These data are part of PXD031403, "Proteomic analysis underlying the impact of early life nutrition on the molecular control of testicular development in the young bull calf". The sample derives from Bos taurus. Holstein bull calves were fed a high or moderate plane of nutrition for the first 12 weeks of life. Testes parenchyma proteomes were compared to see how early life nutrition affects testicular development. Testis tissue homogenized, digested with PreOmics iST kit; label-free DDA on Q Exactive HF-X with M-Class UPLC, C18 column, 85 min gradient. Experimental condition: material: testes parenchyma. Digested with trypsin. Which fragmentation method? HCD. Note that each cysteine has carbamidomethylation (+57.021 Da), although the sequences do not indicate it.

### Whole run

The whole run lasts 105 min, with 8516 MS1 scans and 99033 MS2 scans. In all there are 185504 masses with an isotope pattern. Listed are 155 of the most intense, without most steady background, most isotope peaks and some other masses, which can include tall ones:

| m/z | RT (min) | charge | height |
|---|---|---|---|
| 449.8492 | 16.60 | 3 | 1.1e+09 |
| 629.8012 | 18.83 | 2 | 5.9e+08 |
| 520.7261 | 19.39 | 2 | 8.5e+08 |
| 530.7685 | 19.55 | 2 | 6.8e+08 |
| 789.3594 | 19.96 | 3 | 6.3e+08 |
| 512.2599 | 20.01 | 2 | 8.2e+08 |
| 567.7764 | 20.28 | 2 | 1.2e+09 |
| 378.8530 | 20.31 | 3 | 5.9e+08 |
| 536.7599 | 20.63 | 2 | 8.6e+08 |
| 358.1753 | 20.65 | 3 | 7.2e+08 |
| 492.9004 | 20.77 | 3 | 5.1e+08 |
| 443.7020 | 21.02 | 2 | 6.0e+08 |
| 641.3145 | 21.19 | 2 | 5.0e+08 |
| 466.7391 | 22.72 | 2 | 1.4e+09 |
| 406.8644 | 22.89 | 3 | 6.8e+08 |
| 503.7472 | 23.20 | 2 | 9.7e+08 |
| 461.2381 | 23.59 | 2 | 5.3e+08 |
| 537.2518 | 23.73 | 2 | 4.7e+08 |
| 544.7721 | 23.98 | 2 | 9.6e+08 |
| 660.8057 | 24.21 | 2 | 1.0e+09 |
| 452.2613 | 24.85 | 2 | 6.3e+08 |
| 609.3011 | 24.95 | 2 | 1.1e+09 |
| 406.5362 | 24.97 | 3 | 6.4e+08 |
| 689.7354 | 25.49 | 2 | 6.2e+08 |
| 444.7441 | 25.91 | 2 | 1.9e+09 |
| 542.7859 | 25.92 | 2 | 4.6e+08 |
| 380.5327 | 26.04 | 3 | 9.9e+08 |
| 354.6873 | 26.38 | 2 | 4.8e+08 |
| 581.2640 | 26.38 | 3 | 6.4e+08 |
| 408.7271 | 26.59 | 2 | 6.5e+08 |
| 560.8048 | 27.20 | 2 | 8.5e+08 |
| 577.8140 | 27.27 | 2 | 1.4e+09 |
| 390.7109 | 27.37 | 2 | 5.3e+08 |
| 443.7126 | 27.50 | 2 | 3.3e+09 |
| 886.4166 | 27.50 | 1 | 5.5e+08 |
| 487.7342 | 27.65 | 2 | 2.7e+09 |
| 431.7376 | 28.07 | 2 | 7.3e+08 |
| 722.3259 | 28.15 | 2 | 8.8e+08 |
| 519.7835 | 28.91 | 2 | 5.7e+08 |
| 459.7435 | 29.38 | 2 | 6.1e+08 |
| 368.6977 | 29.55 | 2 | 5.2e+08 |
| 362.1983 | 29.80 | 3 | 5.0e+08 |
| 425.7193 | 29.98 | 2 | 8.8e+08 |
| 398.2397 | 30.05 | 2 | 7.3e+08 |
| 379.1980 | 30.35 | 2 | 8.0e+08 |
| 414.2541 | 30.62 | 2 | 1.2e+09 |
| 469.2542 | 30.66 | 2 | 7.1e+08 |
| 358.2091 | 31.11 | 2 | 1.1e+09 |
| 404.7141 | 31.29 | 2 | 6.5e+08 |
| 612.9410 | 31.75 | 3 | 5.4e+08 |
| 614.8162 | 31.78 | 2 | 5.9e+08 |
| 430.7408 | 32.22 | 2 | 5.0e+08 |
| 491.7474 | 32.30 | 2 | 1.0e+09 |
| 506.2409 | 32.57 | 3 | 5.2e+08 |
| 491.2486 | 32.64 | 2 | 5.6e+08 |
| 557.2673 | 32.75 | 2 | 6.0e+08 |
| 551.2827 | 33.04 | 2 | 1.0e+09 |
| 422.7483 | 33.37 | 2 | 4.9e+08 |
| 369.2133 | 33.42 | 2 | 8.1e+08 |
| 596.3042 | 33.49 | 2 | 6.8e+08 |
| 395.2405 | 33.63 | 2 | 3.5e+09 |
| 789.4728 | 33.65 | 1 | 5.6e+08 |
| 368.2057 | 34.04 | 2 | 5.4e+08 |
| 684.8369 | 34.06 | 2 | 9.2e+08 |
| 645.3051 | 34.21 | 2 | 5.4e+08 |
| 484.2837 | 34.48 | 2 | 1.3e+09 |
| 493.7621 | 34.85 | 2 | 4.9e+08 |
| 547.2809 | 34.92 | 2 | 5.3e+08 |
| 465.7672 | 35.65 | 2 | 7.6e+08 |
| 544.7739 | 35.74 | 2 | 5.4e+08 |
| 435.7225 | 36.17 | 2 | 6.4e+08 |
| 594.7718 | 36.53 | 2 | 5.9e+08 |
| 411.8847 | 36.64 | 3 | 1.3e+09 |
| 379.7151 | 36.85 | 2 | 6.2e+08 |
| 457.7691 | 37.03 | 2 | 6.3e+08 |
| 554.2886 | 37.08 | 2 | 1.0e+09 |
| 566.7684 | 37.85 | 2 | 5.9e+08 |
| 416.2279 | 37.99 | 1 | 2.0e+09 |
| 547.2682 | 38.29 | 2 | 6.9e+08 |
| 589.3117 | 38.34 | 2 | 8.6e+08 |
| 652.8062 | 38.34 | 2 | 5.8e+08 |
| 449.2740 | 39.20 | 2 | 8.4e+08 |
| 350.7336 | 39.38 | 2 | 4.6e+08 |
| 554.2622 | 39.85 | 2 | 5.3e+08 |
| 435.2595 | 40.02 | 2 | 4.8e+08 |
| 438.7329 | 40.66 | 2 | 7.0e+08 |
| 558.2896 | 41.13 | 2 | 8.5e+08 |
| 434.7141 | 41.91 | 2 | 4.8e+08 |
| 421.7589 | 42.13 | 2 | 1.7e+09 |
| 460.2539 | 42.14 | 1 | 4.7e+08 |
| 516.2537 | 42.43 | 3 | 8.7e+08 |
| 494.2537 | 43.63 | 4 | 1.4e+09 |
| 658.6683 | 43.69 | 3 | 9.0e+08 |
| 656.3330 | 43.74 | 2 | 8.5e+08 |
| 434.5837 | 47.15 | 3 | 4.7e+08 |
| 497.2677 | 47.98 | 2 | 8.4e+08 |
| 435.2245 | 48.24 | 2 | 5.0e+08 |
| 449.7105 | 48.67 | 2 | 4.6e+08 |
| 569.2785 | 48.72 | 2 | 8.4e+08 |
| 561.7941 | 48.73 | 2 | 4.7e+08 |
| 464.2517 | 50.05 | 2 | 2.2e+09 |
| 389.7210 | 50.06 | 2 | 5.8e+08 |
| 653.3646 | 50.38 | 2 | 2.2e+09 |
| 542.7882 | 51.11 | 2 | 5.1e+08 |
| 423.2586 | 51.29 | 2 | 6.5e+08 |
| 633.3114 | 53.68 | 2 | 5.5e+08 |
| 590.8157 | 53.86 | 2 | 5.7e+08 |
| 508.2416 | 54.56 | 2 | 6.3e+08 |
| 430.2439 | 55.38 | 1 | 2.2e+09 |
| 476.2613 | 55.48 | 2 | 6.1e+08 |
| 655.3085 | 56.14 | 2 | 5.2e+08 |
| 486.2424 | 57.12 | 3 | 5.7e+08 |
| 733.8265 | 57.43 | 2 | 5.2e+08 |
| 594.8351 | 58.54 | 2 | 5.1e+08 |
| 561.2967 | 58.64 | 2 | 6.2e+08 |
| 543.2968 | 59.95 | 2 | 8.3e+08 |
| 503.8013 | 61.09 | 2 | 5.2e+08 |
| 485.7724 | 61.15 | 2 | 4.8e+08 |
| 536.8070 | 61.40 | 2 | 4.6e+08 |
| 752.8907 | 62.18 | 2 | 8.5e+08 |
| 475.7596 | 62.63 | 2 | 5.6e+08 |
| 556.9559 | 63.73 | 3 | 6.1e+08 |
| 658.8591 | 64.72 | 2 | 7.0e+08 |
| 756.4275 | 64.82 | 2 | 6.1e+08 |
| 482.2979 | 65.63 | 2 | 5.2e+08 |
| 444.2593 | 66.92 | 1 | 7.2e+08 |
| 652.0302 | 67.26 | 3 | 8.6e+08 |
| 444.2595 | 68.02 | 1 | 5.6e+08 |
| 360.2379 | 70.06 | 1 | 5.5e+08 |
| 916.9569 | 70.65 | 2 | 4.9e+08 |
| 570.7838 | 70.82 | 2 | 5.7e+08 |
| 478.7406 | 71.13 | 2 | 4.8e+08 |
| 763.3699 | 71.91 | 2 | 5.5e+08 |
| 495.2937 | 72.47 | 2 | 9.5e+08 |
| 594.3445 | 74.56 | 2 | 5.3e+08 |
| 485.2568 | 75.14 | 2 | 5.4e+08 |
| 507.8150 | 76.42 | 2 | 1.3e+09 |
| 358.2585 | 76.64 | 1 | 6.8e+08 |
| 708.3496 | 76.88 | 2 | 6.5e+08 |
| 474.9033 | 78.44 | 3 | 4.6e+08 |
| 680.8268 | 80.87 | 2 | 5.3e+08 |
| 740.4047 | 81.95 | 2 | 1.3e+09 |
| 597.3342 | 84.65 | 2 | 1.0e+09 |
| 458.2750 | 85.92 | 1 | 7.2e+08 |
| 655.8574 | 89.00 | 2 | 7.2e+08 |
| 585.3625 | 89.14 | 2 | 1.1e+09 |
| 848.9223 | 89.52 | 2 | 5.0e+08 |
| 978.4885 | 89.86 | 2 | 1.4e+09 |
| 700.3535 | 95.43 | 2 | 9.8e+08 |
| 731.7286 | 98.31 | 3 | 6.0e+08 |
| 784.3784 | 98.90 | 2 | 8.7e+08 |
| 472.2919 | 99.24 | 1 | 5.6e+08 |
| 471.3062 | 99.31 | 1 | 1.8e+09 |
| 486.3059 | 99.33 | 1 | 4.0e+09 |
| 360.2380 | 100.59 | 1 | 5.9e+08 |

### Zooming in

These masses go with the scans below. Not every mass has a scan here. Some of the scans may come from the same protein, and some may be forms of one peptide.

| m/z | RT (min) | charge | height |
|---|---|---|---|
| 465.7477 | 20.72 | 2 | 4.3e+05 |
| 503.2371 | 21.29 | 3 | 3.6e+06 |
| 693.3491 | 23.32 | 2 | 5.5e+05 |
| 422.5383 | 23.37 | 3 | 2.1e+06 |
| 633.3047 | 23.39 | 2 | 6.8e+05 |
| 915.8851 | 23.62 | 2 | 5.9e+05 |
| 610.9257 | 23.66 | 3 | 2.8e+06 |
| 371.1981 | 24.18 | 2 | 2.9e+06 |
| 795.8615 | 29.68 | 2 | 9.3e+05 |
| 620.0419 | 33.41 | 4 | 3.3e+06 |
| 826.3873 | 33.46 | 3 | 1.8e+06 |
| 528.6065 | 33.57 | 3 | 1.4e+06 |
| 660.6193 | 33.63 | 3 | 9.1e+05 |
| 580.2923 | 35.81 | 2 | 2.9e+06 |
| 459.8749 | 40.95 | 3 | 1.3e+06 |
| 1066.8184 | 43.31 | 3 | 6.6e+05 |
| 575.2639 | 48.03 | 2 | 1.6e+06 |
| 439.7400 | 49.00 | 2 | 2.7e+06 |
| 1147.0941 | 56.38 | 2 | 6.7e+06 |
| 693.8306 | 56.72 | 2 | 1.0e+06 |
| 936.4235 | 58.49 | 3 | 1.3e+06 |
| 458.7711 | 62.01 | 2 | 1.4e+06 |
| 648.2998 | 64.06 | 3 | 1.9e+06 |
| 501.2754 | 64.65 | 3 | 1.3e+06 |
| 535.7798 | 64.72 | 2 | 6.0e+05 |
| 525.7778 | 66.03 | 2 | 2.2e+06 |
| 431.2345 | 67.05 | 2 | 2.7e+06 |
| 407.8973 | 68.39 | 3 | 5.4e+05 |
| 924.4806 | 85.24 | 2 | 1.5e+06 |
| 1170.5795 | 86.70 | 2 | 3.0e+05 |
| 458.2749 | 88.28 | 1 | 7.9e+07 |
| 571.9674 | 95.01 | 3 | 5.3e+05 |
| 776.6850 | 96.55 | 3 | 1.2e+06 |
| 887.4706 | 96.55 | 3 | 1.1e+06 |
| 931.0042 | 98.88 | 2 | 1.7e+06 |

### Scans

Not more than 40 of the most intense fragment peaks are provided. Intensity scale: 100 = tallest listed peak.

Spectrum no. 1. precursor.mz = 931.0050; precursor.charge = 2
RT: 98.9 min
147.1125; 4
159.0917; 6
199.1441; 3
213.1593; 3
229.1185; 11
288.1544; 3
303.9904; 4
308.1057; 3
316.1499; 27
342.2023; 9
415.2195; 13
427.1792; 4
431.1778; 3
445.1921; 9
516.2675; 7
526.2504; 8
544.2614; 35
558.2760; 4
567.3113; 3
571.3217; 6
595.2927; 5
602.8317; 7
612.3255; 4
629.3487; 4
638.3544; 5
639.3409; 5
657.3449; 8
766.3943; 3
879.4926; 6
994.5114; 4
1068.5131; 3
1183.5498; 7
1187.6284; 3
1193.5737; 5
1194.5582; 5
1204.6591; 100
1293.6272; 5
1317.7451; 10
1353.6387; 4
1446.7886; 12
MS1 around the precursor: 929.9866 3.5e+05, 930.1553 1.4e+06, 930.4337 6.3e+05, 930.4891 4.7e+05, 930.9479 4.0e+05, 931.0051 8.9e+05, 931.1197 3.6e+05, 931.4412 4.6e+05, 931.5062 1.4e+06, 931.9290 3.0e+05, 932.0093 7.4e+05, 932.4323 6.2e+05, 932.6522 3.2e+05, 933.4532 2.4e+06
Interpretation: SDIVEIPLDLQFSSVAK, very strong, 99%
Marked peaks:
147.1125,y1
213.1593,internal IV
229.1185,internal DI
288.1544,a3
316.1499,b3
342.2023,internal IVE
415.2195,b4
516.2675,a5
526.2504,b5-H2O
544.2614,b5
567.3113,internal PLDLQ
602.8317,y11^2
629.3487,a6
638.3544,y6
639.3409,b6-H2O
657.3449,b6
879.4926,y8
994.5114,y9
1187.6284,y11-NH3
1204.6591,y11
1317.7451,y12
1446.7886,y13

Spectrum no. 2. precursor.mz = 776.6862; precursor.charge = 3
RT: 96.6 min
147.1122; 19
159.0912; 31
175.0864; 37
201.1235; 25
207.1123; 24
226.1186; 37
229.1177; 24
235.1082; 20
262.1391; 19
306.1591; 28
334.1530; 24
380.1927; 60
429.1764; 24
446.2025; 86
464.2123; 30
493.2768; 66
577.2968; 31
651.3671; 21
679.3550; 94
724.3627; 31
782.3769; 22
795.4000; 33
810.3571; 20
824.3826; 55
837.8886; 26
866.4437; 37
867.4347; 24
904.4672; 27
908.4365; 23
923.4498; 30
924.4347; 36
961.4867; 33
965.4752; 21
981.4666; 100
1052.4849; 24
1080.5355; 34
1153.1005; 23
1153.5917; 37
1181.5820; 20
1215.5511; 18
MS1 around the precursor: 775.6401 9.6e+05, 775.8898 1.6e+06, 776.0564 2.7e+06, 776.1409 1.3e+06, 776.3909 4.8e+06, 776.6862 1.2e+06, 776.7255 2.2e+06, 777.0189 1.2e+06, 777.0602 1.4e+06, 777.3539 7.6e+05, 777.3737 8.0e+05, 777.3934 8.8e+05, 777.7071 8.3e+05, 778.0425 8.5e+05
Interpretation: VAIDAFYM[+15.9949]DAYEVSNAEFEK, strong, 90%
Marked peaks:
147.1122,y1
824.3826,y7
923.4498,y8
1052.4849,y9
1215.5511,y10

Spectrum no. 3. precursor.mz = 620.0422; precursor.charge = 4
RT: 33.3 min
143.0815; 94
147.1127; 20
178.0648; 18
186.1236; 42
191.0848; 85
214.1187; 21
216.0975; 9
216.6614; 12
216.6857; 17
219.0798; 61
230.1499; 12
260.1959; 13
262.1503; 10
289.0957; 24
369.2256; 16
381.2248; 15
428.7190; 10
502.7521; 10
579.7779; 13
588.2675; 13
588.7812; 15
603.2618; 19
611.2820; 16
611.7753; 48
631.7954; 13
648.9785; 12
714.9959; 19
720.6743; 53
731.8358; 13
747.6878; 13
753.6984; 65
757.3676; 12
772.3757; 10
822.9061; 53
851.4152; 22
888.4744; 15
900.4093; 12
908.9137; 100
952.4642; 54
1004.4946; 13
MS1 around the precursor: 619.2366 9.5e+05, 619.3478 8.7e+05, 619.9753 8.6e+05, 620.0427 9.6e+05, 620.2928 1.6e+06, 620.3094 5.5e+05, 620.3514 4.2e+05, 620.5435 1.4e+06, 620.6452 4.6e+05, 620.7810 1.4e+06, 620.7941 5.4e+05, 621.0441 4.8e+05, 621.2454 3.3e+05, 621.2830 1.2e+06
Interpretation: SMVNTKPEQAEEESEEVREQK, strong, 90%
Marked peaks:
147.1127,y1
186.1236,internal VN-CO
191.0848,a2
214.1187,internal VN
216.0975,internal NT
219.0798,b2
230.1499,internal TK
502.7521,y8^2
631.7954,y10^2
648.9785,y16^3
720.6743,y18^3
731.8358,y12^2
753.6984,y19^3
900.4093,y15-NH3^2
908.9137,y15^2
1004.4946,y8

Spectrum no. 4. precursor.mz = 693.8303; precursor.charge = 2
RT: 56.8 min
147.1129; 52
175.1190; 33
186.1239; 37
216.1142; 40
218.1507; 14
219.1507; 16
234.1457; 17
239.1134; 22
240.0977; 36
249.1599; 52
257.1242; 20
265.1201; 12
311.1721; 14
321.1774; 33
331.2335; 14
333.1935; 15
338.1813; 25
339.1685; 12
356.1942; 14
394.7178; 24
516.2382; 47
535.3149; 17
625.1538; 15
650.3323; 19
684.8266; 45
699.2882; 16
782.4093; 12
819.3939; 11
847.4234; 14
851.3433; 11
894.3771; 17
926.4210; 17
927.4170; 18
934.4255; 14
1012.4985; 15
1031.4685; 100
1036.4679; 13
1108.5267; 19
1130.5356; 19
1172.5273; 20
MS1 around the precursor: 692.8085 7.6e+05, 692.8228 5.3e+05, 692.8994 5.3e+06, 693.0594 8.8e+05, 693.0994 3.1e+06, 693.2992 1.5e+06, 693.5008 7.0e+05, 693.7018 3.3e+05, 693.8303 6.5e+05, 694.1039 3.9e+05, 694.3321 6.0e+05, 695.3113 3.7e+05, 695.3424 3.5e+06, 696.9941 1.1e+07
Interpretation: QQVPDEDEIWK, very strong, 99%
Marked peaks:
147.1129,y1
239.1134,b2-H2O
240.0977,b2-NH3
257.1242,b2
333.1935,y2
338.1813,b3-H2O
339.1685,b3-NH3
356.1942,b3
516.2382,y8^2
684.8266,parent-H2O^2
699.2882,internal PDEDEI
819.3939,y6
934.4255,y7
1031.4685,y8
1036.4679,b9-H2O
1130.5356,y9

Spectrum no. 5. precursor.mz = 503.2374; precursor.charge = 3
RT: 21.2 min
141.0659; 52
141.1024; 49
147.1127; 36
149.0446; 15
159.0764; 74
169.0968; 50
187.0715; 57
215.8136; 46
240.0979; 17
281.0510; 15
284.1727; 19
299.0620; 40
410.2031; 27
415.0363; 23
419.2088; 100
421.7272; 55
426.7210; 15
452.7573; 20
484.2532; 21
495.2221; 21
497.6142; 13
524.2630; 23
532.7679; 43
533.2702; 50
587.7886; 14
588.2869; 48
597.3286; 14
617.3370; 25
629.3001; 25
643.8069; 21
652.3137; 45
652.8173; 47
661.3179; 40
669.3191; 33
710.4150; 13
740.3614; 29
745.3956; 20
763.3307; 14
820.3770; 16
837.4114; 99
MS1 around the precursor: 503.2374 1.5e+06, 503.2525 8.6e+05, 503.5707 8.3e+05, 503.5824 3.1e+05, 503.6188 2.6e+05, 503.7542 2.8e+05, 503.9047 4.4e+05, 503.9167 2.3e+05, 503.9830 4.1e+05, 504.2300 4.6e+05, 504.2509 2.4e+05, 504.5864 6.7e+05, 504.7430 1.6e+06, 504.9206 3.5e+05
Interpretation: GEEQCGHLIEAHK, very strong, 99%
Marked peaks:
147.1127,y1
159.0764,a2
187.0715,b2
284.1727,y2
452.7573,y8^2
484.2532,y4
524.2630,y9-NH3^2
532.7679,y9^2
533.2702,y9^2 13C
587.7886,y10-H2O^2
588.2869,y10-NH3^2
597.3286,y5
652.3137,y11-H2O^2
652.8173,y11-NH3^2
661.3179,y11^2
710.4150,y6

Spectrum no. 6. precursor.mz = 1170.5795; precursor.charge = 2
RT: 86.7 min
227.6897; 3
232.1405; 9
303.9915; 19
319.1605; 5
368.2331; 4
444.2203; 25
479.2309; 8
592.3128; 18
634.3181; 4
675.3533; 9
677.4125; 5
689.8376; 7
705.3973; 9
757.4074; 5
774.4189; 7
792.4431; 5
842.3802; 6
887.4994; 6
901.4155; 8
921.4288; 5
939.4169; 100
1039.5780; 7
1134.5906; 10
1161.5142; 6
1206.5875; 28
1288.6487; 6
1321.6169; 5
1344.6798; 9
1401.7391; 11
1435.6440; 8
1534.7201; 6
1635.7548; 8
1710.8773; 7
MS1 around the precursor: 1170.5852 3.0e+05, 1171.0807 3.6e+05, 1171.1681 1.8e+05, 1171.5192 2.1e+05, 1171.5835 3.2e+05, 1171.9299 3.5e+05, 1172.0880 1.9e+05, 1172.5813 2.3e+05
Interpretation: IPAYFITVNDPAVPPGEDPDGR, strong, 90%
Marked peaks:
232.1405,y2
444.2203,y4
479.2309,internal PAYF
592.3128,b5
705.3973,b6
887.4994,b8-H2O
939.4169,y9
1134.5906,b10
1206.5875,y12
1321.6169,y13
1401.7391,b13
1435.6440,y14
1534.7201,y15
1635.7548,y16

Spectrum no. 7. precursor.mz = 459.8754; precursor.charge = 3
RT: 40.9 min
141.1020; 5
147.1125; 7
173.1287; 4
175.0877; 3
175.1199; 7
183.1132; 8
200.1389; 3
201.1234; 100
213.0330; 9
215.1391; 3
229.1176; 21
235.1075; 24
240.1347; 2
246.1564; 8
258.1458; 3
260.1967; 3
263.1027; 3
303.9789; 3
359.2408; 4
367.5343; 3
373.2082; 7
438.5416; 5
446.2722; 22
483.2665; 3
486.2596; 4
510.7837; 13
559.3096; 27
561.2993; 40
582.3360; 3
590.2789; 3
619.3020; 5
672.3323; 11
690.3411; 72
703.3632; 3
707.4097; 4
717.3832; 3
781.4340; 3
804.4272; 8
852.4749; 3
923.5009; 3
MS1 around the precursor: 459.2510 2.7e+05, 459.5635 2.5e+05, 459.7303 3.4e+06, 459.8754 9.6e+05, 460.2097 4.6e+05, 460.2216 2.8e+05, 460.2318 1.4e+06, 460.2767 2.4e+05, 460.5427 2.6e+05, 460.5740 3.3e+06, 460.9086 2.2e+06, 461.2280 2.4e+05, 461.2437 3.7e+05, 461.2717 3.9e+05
Interpretation: M[+15.9949]DQFHLDDNVK, strong, 90%
Marked peaks:
147.1125,y1
438.5416,parent-CH4SO^3
590.2789,y5
703.3632,y6

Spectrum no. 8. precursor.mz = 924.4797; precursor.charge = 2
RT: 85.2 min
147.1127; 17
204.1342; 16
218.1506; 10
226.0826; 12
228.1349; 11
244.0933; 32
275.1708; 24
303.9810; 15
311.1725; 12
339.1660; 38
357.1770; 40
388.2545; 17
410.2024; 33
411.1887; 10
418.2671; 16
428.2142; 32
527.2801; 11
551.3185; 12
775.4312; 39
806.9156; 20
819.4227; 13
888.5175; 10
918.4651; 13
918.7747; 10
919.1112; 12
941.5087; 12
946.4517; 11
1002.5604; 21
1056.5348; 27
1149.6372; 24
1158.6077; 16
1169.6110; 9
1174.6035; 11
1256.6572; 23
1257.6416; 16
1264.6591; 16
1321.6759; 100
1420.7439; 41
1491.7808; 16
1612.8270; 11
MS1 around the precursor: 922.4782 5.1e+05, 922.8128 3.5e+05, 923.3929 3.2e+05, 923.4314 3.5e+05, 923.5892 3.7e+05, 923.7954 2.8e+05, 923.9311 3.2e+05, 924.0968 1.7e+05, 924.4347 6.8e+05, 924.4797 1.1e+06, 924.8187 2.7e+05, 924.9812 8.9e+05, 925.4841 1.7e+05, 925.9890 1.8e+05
Interpretation: ENLAVGDFNLGSNVSLAK, very strong, 99%
Marked peaks:
147.1127,y1
218.1506,y2
226.0826,b2-H2O
228.1349,internal NL
244.0933,b2
339.1660,b3-H2O
357.1770,b3
410.2024,b4-H2O
411.1887,b4-NH3
418.2671,y4
428.2142,b4
527.2801,b5
775.4312,y8
888.5175,y9
1002.5604,y10
1149.6372,y11
1264.6591,y12
1321.6759,y13
1420.7439,y14
1491.7808,y15
Probable co-eluting peptide: GEADAM[+15.9949]SLDGGYLYIAGK/2 at m/z 923.93, with y2 204.1342, y3 275.1708, y4 388.2545, y5 551.3185, y9 941.5087, y10 1056.5348, y12 1256.6572

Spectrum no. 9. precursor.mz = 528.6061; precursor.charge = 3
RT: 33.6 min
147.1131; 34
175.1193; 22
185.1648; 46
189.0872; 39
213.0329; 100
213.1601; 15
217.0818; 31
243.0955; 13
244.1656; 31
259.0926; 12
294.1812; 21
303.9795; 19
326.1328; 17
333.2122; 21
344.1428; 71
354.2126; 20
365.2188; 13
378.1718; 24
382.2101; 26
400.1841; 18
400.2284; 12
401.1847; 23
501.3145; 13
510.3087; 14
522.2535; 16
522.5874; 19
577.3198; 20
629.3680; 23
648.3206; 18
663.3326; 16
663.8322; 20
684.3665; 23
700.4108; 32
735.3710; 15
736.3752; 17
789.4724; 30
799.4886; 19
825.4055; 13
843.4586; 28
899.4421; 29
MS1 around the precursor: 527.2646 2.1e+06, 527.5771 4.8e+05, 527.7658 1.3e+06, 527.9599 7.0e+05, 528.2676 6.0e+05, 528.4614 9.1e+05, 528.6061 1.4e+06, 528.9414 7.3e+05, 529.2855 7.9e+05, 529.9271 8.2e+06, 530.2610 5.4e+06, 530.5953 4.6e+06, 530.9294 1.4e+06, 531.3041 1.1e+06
Interpretation: SEELRNEPSANIPK, strong, 90%
Marked peaks:
147.1131,y1
189.0872,a2
217.0818,b2
244.1656,y2
629.3680,y6
684.3665,y12^2

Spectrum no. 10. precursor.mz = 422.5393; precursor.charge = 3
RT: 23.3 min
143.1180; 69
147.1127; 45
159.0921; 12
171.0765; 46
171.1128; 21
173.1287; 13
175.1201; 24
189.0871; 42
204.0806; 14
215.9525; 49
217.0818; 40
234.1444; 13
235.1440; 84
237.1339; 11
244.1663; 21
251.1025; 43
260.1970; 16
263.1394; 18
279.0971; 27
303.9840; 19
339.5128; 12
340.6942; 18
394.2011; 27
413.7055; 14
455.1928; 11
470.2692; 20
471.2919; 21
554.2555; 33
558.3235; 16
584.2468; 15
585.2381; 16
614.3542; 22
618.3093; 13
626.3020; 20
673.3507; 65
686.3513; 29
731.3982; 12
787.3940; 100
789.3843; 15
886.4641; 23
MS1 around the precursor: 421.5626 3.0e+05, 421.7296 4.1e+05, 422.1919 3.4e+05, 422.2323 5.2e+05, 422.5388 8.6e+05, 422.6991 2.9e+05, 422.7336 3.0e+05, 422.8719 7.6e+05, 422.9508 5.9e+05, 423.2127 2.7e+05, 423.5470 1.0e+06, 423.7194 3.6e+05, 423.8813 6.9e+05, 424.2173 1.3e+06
Interpretation: TDYVTTDHVSK, very strong, 99%
Marked peaks:
147.1127,y1
189.0871,a2
217.0818,b2
234.1444,y2
394.2011,y7^2
470.2692,y4
686.3513,y6
787.3940,y7
886.4641,y8

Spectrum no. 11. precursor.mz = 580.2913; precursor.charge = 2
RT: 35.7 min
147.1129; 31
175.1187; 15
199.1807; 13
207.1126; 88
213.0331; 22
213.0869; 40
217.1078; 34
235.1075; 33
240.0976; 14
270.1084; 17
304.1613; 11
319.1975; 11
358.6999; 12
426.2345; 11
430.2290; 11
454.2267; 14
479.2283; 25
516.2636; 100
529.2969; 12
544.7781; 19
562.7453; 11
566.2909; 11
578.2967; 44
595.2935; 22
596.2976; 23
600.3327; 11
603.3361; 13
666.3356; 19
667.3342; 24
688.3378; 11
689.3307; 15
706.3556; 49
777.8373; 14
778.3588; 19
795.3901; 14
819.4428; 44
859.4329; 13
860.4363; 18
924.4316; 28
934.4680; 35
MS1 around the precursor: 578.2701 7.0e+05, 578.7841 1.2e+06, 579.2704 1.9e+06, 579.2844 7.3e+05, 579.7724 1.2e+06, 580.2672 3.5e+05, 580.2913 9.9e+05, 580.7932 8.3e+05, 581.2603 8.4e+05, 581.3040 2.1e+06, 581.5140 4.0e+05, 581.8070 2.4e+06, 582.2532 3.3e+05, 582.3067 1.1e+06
Interpretation: AGPDLQVCTAK, very strong, 99%
Marked peaks:
147.1129,y1
213.0869,internal PD
270.1084,internal GPD
319.1975,y3
426.2345,a5
454.2267,b5
479.2283,y4
516.2636,y9^2
544.7781,y10^2
578.2967,y5
689.3307,y6-NH3
706.3556,y6
819.4428,y7
924.4316,b9-H2O
934.4680,y8

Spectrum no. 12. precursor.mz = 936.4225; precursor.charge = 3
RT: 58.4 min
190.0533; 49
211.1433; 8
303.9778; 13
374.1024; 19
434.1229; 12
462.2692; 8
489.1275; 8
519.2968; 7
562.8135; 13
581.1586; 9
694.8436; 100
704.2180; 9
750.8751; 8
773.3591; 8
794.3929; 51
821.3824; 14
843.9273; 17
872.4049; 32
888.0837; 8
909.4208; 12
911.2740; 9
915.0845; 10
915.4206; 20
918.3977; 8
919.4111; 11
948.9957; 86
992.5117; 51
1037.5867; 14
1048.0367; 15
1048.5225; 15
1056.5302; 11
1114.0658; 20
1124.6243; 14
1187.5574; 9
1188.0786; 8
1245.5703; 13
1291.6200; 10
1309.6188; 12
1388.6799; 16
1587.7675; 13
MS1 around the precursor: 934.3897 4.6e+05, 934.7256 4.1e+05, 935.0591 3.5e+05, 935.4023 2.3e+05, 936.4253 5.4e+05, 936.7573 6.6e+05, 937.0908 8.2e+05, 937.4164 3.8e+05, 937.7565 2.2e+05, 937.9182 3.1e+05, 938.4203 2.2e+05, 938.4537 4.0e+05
Interpretation: [+42.0106]-M[+15.9949]EDM[+15.9949]DQSPLVSSSSDSPPRPQPAFK, very strong, 99%
Marked peaks:
190.0533,b1
211.1433,internal PL
434.1229,b3
462.2692,y4
519.2968,y9^2
562.8135,y10^2
581.1586,b4
750.8751,y14^2
794.3929,y15^2
843.9273,y16^2
911.2740,b7
915.0845,parent-CH4SO^3
915.4206,parent-CH4SO^3 13C
948.9957,y18^2
992.5117,y19^2
1037.5867,y9
1048.0367,y20-NH3^2
1056.5302,y20^2
1114.0658,y21^2
1124.6243,y10
1187.5574,y22^2
1309.6188,y24^2
1587.7675,y15

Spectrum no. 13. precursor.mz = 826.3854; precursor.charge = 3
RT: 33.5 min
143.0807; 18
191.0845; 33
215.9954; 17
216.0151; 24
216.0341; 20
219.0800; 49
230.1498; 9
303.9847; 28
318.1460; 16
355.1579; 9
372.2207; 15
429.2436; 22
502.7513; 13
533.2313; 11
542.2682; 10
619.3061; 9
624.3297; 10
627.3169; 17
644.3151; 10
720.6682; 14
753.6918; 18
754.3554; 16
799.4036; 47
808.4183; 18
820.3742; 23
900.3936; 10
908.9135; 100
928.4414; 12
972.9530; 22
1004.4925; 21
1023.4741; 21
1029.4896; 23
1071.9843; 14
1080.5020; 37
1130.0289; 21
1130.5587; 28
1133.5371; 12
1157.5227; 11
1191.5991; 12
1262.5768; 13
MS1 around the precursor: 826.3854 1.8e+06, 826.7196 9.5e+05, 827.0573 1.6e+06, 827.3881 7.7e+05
The same neutral mass as scan 3, in a different charge state and at about the same time. Shared peaks include that scan's b2, y8, y8^2, y15^2, y18^3 and y19^3.
Interpretation: SMVNTKPEQAEEESEEVREQK, strong, 90%
Marked peaks:
191.0845,a2
219.0800,b2
230.1498,internal TK
318.1460,b3
355.1579,internal PEQ
502.7513,y8^2
533.2313,b5
720.6682,y18^3
753.6918,y19^3
820.3742,parent-H2O^3
900.3936,y15-NH3^2
908.9135,y15^2
972.9530,y16^2
1004.4925,y8
1023.4741,y17^2
1071.9843,y18-NH3^2
1080.5020,y18^2
1130.0289,y19^2
1133.5371,y9
1262.5768,y10

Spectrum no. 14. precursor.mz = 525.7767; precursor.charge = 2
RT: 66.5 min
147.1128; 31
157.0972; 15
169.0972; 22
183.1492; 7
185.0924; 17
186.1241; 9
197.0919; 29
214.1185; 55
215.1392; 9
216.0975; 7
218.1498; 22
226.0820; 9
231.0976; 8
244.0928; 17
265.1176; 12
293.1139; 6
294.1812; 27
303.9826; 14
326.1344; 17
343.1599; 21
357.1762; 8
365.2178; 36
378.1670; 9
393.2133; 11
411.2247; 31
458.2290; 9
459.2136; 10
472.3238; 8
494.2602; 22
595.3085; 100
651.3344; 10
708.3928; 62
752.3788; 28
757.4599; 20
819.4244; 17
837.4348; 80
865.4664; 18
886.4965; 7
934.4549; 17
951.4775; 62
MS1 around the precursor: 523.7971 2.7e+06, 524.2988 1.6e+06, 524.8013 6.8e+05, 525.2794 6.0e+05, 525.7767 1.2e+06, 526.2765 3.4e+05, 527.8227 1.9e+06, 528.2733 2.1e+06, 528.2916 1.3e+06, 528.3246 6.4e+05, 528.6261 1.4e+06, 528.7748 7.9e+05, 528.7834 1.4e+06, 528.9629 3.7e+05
Interpretation: VNEAFETLK, very strong, 99%
Marked peaks:
147.1128,y1
186.1241,a2
197.0919,b2-NH3
214.1185,b2
215.1392,internal TL
216.0975,internal NE-CO
226.0820,internal NE-H2O
231.0976,internal ET
244.0928,internal NE
326.1344,b3-NH3
343.1599,b3
378.1670,internal FET
708.3928,y6
819.4244,y7-H2O
837.4348,y7
934.4549,y8-NH3
951.4775,y8

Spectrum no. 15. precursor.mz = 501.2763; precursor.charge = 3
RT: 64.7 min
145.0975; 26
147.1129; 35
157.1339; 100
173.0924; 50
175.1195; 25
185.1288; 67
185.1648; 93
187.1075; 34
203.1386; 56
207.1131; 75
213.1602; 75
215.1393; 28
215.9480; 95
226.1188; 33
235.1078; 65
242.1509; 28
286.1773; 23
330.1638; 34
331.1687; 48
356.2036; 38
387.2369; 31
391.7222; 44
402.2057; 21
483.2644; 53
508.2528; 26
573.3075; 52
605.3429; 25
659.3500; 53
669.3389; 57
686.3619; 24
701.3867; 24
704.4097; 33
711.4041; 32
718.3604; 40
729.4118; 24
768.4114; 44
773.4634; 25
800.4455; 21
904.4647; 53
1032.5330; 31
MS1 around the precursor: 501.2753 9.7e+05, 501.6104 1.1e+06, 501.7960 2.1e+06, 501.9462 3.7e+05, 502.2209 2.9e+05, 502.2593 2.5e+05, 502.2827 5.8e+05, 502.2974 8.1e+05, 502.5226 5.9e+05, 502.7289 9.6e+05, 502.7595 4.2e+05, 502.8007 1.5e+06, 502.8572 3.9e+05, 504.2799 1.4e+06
Interpretation: LATELQKLEEAEK, strong, 90%
Marked peaks:
147.1129,y1
157.1339,a2
185.1288,b2
286.1773,b3
330.1638,y3-NH3
659.3500,y11^2
686.3619,y12-NH3^2
718.3604,y6

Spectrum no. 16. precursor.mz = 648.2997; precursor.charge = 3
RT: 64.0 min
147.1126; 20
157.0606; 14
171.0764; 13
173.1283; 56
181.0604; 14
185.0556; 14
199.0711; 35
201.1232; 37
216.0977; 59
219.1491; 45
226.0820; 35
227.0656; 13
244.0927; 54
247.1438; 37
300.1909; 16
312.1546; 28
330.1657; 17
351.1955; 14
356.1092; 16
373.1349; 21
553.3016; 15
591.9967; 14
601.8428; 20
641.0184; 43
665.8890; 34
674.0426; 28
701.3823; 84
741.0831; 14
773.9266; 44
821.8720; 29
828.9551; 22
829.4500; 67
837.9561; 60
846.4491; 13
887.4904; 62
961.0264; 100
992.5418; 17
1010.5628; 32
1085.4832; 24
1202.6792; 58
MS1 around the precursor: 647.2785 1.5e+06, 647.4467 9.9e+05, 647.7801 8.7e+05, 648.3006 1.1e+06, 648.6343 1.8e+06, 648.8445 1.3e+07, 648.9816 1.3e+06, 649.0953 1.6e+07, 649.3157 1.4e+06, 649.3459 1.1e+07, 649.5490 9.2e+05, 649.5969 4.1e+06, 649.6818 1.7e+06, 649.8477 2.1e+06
Interpretation: NSVFEGIYHEQEEYAK, weak, 60%
Marked peaks:
147.1126,y1
185.0556,b2-NH3
201.1232,y2-NH3
821.8720,y13^2

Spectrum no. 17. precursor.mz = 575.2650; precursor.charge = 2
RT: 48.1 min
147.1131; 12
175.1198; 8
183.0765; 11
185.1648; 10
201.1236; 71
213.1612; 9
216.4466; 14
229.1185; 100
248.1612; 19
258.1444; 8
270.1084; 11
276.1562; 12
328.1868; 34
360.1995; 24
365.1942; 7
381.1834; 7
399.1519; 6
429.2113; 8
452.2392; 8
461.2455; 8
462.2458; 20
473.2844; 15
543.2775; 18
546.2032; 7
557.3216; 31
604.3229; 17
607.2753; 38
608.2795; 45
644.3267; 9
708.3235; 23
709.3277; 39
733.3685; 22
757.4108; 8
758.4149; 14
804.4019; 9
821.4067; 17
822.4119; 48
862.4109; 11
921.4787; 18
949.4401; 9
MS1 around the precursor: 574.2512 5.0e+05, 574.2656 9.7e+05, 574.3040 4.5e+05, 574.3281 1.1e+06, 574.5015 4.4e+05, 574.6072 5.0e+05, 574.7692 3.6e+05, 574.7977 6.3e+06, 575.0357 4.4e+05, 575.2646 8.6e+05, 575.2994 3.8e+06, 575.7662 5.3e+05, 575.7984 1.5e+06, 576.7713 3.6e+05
Interpretation: [+42.0106]-SASEEMLGGAR, very strong, 99%
Marked peaks:
175.1198,y1
183.0765,b2-H2O
270.1084,b3-H2O
360.1995,y4
399.1519,b4-H2O
473.2844,y5
546.2032,b5
604.3229,y6
733.3685,y7
862.4109,y8
949.4401,y9
Probable co-eluting peptide: DLVLTPEM[+15.9949]SK/2 at m/z 574.80, with y1 147.1131, b2 229.1185, b3 328.1868, y3 381.1834, y5 607.2753, y6 708.3235, y7 821.4067

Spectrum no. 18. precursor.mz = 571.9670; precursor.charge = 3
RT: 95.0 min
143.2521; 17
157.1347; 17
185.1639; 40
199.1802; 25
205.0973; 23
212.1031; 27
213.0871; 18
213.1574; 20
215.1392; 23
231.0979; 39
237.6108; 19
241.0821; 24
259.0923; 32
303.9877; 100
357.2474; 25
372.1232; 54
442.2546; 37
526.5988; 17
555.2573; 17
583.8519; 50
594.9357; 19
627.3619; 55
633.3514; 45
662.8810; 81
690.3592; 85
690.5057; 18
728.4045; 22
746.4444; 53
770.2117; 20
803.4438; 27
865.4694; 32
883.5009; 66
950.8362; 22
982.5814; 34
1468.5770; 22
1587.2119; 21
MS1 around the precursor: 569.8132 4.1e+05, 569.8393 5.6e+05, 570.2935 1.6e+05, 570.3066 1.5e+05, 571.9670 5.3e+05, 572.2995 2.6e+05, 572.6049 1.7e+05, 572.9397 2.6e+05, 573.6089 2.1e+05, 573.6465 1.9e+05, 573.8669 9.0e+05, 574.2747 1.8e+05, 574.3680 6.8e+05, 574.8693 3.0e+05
Interpretation: EEMASALVHILQSTGK, very strong, 99%
Marked peaks:
231.0979,a2
241.0821,b2-H2O
259.0923,b2
372.1232,b3-H2O
442.2546,y8^2
583.8519,y11^2
627.3619,y12^2
633.3514,y6
662.8810,y13^2
728.4045,y14^2
746.4444,y7
883.5009,y8
982.5814,y9

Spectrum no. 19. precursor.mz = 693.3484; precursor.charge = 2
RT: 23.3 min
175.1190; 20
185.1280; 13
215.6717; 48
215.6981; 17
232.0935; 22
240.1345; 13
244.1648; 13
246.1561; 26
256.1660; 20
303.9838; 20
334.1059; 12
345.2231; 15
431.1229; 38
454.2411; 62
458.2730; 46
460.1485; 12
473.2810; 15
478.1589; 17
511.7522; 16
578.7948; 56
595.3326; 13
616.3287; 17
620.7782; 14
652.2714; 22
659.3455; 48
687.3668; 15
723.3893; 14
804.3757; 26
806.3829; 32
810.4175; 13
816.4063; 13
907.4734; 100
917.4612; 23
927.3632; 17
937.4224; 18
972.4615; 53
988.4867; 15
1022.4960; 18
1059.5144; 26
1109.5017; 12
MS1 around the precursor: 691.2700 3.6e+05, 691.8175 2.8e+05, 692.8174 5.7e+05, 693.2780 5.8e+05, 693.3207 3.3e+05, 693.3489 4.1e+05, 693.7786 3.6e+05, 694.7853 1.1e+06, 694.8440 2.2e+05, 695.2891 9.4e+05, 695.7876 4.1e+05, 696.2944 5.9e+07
Interpretation: LAAASPAPSESQEK, moderate, 75%
Marked peaks:
185.1280,b2
256.1660,b3
804.3757,y7
972.4615,y9
1059.5144,y10

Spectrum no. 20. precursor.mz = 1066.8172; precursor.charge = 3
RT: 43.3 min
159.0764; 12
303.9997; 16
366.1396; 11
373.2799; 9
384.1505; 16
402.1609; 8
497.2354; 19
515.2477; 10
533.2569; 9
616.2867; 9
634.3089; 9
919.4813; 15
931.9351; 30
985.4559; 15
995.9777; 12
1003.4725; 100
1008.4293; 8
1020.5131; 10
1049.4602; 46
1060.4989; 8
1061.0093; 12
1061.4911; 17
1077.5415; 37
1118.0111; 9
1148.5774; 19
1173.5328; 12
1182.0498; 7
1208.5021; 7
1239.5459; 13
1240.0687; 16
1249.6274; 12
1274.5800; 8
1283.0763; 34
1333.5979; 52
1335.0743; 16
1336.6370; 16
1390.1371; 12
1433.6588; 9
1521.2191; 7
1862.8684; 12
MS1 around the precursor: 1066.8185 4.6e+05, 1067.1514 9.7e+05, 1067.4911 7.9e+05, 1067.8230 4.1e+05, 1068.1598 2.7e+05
Interpretation: SASSSLTSDQDEKPGQDESTAGTSEQSDILK, very strong, 99%
Marked peaks:
159.0764,b2
373.2799,y3
402.1609,b5-H2O
515.2477,b6-H2O
533.2569,b6
616.2867,b7-H2O
634.3089,b7
919.4813,y8
931.9351,y18^2
995.9777,y19^2
1020.5131,y9
1060.4989,y20^2
1061.0093,y20^2 13C
1077.5415,y10
1118.0111,y21^2
1148.5774,y11
1173.5328,y22-NH3^2
1182.0498,y22^2
1208.5021,b12
1239.5459,y23^2
1249.6274,y12
1274.5800,y24-NH3^2
1283.0763,y24^2
1333.5979,y25^2
1336.6370,y13
1390.1371,y26^2
1433.6588,b14
1862.8684,y18

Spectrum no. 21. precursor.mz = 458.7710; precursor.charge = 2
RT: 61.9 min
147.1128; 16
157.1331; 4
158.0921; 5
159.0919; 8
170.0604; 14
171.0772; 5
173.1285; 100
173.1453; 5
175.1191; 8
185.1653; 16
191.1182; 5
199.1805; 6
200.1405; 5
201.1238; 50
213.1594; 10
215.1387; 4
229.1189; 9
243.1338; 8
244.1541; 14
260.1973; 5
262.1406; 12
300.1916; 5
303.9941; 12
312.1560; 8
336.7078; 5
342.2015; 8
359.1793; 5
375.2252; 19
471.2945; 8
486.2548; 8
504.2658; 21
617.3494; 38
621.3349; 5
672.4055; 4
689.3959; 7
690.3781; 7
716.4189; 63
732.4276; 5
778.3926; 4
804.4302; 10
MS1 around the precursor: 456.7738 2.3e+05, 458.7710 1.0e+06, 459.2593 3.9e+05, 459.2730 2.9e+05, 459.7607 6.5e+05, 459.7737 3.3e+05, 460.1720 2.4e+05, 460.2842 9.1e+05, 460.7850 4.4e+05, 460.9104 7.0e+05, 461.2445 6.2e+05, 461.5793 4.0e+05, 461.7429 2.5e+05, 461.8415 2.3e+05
Interpretation: SLVIELDK, very strong, 99%
Marked peaks:
147.1128,y1
173.1285,a2
185.1653,internal LV-CO
201.1238,b2
213.1594,internal LV
215.1387,internal IE-CO
229.1189,internal LD
243.1338,internal IE
262.1406,y2
300.1916,b3
342.2015,internal VIE
375.2252,y3
486.2548,y4-H2O
504.2658,y4
617.3494,y5
716.4189,y6

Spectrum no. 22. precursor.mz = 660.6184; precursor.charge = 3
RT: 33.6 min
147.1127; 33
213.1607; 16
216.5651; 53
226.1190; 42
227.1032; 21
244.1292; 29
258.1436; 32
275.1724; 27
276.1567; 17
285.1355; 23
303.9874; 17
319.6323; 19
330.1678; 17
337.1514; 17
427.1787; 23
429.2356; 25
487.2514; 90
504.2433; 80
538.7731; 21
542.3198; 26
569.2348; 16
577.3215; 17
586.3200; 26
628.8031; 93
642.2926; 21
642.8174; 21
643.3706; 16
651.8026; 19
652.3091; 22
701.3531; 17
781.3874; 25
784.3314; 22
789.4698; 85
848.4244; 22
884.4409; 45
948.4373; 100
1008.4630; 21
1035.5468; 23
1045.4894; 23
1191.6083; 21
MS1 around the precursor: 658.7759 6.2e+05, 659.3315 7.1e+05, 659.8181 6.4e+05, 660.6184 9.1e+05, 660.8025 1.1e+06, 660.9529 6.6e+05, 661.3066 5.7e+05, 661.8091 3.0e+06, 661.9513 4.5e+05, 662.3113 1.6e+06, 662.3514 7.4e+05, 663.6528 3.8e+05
Interpretation: HTDTNSQSTCFDVPDQK, very strong, 99%
Marked peaks:
147.1127,y1
244.1292,y4^2
258.1436,y2-NH3
275.1724,y2
319.6323,b6-H2O^2
427.1787,b8-H2O^2
487.2514,y4
569.2348,b5
586.3200,y5
701.3531,y6
784.3314,b7
848.4244,y7
1008.4630,y8

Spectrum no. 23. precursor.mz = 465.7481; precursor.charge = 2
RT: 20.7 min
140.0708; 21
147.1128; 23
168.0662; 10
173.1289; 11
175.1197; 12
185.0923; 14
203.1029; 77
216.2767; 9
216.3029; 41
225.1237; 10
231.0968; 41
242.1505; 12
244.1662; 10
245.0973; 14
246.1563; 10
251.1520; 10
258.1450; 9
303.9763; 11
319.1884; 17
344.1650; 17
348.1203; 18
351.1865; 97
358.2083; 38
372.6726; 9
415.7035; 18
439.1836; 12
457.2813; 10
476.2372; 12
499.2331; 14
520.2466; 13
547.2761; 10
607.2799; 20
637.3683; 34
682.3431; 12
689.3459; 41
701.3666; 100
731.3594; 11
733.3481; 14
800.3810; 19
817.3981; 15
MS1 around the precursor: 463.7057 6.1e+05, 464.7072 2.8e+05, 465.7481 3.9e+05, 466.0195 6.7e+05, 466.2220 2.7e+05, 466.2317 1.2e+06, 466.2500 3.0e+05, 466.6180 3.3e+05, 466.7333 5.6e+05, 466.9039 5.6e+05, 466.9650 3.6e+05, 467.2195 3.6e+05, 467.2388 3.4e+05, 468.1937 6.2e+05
Interpretation: LQGEADAVK, very weak, 35%; else LQDIQGEK, very weak, 30%
Marked peaks (first sequence):
147.1128,y1
225.1237,b2-NH3
242.1505,b2
689.3459,y7
800.3810,y8-NH3
817.3981,y8

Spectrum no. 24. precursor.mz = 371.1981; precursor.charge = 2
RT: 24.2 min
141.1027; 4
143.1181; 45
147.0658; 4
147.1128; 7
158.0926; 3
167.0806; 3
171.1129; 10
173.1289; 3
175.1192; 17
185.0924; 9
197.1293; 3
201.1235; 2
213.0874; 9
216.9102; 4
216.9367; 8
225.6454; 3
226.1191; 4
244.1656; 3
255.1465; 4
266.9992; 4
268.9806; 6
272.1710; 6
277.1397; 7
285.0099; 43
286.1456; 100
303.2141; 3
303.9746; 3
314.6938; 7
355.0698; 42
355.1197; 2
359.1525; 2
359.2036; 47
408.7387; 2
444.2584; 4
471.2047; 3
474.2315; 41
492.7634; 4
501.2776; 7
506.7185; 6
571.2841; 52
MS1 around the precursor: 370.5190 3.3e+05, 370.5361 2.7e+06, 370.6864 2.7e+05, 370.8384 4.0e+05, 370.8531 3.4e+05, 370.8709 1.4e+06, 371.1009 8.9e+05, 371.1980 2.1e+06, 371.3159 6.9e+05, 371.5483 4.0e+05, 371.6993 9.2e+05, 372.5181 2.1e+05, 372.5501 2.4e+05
Interpretation: GLPDSPR, very strong, 98%
Marked peaks:
143.1181,a2
158.0926,y1-NH3
167.0806,internal SP-H2O
171.1129,b2
175.1192,y1
185.0924,internal SP
213.0874,internal PD
255.1465,y2-NH3
272.1710,y2
277.1397,y5-H2O^2
286.1456,y5^2
359.2036,y3
474.2315,y4
571.2841,y5

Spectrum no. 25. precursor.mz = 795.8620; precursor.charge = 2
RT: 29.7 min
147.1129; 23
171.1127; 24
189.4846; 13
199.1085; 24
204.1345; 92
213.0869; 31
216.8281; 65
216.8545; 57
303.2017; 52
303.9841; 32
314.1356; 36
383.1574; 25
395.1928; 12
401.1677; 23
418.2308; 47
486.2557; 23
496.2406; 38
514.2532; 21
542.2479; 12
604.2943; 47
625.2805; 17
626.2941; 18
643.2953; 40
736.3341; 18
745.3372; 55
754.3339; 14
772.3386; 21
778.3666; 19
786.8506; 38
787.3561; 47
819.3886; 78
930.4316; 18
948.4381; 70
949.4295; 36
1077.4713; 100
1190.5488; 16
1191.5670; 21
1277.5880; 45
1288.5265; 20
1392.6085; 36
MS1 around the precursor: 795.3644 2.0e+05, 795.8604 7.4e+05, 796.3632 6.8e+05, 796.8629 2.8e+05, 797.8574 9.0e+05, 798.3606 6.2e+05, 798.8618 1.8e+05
Interpretation: TPDSLEESQGEDVGK, very strong, 99%
Marked peaks:
147.1129,y1
171.1127,a2
199.1085,b2
204.1345,y2
213.0869,internal PD
303.2017,y3
314.1356,b3
383.1574,b4-H2O
401.1677,b4
418.2308,y4
486.2557,a5
496.2406,b5-H2O
514.2532,b5
542.2479,internal PDSLE
604.2943,y6
625.2805,b6-H2O
643.2953,b6
736.3341,y14-H2O^2
745.3372,y14^2
754.3339,b7-H2O
772.3386,b7
786.8506,parent-H2O^2
787.3561,parent-NH3^2
819.3886,y8
948.4381,y9
1077.4713,y10
1190.5488,y11
1277.5880,y12
1288.5265,b12
1392.6085,y13

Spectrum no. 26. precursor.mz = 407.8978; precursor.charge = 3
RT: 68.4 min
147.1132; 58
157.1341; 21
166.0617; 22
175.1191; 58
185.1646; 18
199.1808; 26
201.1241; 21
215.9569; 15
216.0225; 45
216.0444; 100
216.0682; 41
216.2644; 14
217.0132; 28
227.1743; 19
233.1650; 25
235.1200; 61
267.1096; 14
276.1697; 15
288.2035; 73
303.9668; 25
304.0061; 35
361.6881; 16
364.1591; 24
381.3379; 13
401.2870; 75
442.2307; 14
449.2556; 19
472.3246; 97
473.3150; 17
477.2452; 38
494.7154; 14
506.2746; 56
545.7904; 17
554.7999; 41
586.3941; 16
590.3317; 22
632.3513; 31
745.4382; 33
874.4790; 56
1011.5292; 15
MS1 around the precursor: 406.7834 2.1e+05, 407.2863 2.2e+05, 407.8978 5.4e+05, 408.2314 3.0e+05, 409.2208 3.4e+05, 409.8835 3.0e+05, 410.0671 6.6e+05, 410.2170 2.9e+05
Interpretation: LPHELCALIR, very strong, 99%
Marked peaks:
175.1191,y1
199.1808,internal LI-CO
227.1743,internal LI
235.1200,internal PH
267.1096,internal HE
288.2035,y2
364.1591,internal PHE
401.2870,y3
472.3246,y4
477.2452,b4
506.2746,y8^2
545.7904,y9-H2O^2
554.7999,y9^2
590.3317,b5
632.3513,y5
745.4382,y6
874.4790,y7
1011.5292,y8

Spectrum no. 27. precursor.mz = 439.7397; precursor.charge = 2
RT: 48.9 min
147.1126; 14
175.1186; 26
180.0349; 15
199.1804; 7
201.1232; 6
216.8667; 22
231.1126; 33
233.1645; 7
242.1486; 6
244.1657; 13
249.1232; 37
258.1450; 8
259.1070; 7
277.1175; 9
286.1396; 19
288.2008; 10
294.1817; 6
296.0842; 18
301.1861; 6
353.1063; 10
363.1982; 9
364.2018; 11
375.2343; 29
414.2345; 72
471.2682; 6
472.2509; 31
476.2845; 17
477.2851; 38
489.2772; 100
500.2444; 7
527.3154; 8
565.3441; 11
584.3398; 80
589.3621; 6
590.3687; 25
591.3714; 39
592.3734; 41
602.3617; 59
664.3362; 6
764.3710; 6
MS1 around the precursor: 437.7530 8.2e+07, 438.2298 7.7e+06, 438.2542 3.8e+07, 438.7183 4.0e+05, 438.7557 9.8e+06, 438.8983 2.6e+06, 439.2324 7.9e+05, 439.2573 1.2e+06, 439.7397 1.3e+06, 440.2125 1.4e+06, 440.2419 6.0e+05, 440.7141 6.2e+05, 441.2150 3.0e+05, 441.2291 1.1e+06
Interpretation: EFINSLR, very strong, 99%
Marked peaks:
175.1186,y1
201.1232,internal SL
249.1232,a2
259.1070,b2-H2O
277.1175,b2
288.2008,y2
375.2343,y3
471.2682,y4-H2O
472.2509,y4-NH3
489.2772,y4
602.3617,y5

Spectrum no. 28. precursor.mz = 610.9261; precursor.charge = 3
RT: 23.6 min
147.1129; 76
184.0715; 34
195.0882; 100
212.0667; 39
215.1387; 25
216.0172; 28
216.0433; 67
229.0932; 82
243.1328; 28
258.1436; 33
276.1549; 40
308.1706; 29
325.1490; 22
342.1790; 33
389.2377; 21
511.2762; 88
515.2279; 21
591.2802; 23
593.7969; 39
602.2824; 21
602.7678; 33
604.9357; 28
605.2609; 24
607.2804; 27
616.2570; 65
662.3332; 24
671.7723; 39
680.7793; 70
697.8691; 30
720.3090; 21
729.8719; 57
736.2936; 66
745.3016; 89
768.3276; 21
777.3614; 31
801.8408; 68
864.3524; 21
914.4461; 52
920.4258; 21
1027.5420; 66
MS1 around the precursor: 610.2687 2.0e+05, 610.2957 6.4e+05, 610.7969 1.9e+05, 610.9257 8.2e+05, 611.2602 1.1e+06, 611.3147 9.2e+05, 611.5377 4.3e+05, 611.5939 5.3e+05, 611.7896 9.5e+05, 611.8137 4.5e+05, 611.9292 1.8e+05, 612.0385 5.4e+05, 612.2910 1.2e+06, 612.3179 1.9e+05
Interpretation: NNLEESDDHDGSEIEK, very strong, 99%
Marked peaks:
147.1129,y1
212.0667,b2-NH3
215.1387,internal LE-CO
229.0932,b2
243.1328,internal LE
258.1436,y2-H2O
276.1549,y2
325.1490,b3-NH3
342.1790,b3
389.2377,y3
515.2279,y9^2
616.2570,y11^2
662.3332,y6
671.7723,y12-H2O^2
680.7793,y12^2
736.2936,y13-H2O^2
745.3016,y13^2
777.3614,y7
801.8408,y14^2

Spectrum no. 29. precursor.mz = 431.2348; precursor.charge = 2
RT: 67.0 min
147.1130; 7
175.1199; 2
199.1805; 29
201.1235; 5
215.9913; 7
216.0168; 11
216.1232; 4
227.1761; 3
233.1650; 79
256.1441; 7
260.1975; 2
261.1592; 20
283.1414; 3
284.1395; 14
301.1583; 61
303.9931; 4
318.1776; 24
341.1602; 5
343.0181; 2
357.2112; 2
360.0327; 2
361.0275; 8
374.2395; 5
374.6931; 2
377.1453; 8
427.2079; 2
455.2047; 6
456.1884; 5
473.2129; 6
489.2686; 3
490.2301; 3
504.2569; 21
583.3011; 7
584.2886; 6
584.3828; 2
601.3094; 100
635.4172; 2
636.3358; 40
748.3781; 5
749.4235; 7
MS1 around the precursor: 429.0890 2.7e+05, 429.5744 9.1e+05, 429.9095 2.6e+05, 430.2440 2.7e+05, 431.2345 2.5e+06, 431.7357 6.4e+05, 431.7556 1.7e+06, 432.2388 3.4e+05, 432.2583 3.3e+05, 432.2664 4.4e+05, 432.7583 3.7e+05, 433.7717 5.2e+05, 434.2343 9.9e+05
Interpretation: LFPWGNK, very strong, 99%
Marked peaks:
147.1130,y1
233.1650,a2
256.1441,internal PW-CO
261.1592,b2
284.1395,internal PW
301.1583,y5^2
318.1776,y3
341.1602,internal PWG
374.6931,y6^2
455.2047,internal PWGN
504.2569,y4
583.3011,b5-H2O
584.2886,y5-NH3
601.3094,b5
748.3781,y6

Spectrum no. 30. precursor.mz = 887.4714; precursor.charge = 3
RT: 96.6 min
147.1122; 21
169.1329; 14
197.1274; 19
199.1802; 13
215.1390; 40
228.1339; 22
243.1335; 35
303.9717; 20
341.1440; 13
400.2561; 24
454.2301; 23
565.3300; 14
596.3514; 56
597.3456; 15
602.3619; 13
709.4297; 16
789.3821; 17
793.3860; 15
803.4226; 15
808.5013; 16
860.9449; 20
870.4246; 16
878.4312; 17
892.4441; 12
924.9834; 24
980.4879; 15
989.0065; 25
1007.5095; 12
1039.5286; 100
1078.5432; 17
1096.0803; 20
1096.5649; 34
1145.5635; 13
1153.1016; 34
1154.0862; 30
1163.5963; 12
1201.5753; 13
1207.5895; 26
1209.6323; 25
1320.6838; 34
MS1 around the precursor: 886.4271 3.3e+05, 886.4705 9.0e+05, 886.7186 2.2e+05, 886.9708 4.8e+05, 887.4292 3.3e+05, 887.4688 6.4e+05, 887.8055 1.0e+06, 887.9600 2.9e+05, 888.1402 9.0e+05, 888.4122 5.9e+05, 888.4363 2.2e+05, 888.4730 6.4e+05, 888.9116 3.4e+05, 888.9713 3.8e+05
Interpretation: ELLNLTQQDYVNRIEELNQSLK, strong, 90%
Marked peaks:
147.1122,y1
215.1390,a2
228.1339,internal LN
243.1335,b2
565.3300,b5-H2O
803.4226,y13^2
860.9449,y14^2
924.9834,y15^2
980.4879,y16-NH3^2
989.0065,y16^2
1039.5286,y17^2
1096.0803,y18^2
1153.1016,y19^2
1201.5753,b10-NH3
1209.6323,y20^2

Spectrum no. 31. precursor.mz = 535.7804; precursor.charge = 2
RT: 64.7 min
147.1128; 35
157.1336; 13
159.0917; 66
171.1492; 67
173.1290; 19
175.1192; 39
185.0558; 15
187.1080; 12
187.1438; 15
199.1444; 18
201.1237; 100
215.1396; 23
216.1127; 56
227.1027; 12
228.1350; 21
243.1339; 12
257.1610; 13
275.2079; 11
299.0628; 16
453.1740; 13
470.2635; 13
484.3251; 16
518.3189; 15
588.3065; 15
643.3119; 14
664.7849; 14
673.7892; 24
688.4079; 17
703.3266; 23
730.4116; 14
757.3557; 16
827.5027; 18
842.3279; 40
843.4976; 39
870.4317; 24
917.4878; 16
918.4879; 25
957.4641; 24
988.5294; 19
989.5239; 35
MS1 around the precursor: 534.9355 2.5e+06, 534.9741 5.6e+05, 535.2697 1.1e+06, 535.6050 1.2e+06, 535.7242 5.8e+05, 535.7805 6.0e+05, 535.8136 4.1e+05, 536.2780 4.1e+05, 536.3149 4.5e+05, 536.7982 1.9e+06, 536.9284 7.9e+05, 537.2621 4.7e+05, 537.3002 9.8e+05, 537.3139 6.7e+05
Interpretation: LSLNYEGFK, very strong, 99%
Marked peaks:
147.1128,y1
173.1290,a2
201.1237,b2
643.3119,y5
703.3266,b6-NH3
757.3557,y6
870.4317,y7
957.4641,y8

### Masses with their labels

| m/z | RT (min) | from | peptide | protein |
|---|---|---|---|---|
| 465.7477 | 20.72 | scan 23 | LQGEADAVK (only a guess) | - |
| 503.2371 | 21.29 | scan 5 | GEEQCGHLIEAHK | COX17 |
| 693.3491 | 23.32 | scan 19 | LAAASPAPSESQEK (uncertain) | COX17, if the peptide is right |
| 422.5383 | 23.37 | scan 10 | TDYVTTDHVSK | RTN4 |
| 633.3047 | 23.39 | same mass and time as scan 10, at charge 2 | TDYVTTDHVSK | RTN4 |
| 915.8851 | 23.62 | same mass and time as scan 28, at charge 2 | NNLEESDDHDGSEIEK | STK31 |
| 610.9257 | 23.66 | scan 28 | NNLEESDDHDGSEIEK | STK31 |
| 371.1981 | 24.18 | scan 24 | GLPDSPR | GPC5 |
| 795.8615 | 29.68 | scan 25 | TPDSLEESQGEDVGK | CARMIL1 |
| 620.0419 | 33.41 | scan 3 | SMVNTKPEQAEEESEEVREQK | CDC37 |
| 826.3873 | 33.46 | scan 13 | SMVNTKPEQAEEESEEVREQK | CDC37 |
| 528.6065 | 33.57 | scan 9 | SEELRNEPSANIPK | PRRC2C |
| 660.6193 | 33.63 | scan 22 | HTDTNSQSTCFDVPDQK | PRRC2C |
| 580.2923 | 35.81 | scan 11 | AGPDLQVCTAK | GPC5 |
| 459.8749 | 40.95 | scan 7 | M[+15.9949]DQFHLDDNVK | STK31 |
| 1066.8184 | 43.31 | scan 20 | SASSSLTSDQDEKPGQDESTAGTSEQSDILK | PRRC2C |
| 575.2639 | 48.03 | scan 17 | [+42.0106]-SASEEMLGGAR | DCTPP1 |
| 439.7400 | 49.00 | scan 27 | EFINSLR | GPC5 |
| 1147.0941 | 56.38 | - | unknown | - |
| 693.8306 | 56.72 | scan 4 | QQVPDEDEIWK | PRRC2C |
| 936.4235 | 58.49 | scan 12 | [+42.0106]-M[+15.9949]EDM[+15.9949]DQSPLVSSSSDSPPRPQPAFK | RTN4 |
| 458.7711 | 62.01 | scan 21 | SLVIELDK | SMARCD2 (or a close relative) |
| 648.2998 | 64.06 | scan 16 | NSVFEGIYHEQEEYAK (uncertain) | STK31, if the peptide is right |
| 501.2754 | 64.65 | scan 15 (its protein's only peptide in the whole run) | LATELQKLEEAEK | Tropomyosin alpha-3 chain (A0ABI0NZZ2) (rests on one peptide) |
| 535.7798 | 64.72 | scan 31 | LSLNYEGFK | LTN1 |
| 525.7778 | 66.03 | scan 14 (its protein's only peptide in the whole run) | VNEAFETLK | MYOD1 (rests on one peptide) |
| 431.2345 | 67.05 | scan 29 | LFPWGNK | SUMF1 |
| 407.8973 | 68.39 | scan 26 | LPHELCALIR | PMPCA |
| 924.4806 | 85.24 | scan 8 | ENLAVGDFNLGSNVSLAK | STK31 |
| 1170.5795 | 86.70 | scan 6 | IPAYFITVNDPAVPPGEDPDGR | VARS1 |
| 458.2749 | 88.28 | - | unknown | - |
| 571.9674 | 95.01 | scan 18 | EEMASALVHILQSTGK | DAB2IP |
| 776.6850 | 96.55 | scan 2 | VAIDAFYM[+15.9949]DAYEVSNAEFEK | SUMF1 |
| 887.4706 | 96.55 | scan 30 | ELLNLTQQDYVNRIEELNQSLK | VPS35L |
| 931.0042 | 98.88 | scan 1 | SDIVEIPLDLQFSSVAK | STK31 |

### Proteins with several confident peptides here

- Scans 1, 7, 8 and 28: 4 peptides of Serine/threonine kinase 31 (STK31, A0AAA9TTV1). These scans cover residues 129-145, 286-303, 655-670 and 942-952 of its 1022 residues. Scan 16 may belong here too.
- Scans 2 and 29: 2 peptides of Formylglycine-generating enzyme (SUMF1, Q0P5L5). These scans cover residues 119-138 and 243-249 of its 374 residues.
- Scans 4, 9, 20 and 22: 4 peptides of Proline rich coiled-coil 2C (PRRC2C, G3X6B2). These scans cover residues 186-216, 437-447, 892-908 and 941-954 of its 2878 residues.
- Scans 10 and 12: 2 peptides of Reticulon (RTN4, F1N405). These scans cover residues 1-25 and 535-545 of its 1230 residues.
- Scans 11, 24 and 27: 3 peptides of Glypican 5 (GPC5, A0AAA9TLA8). These scans cover residues 47-64 and 386-392 of its 613 residues.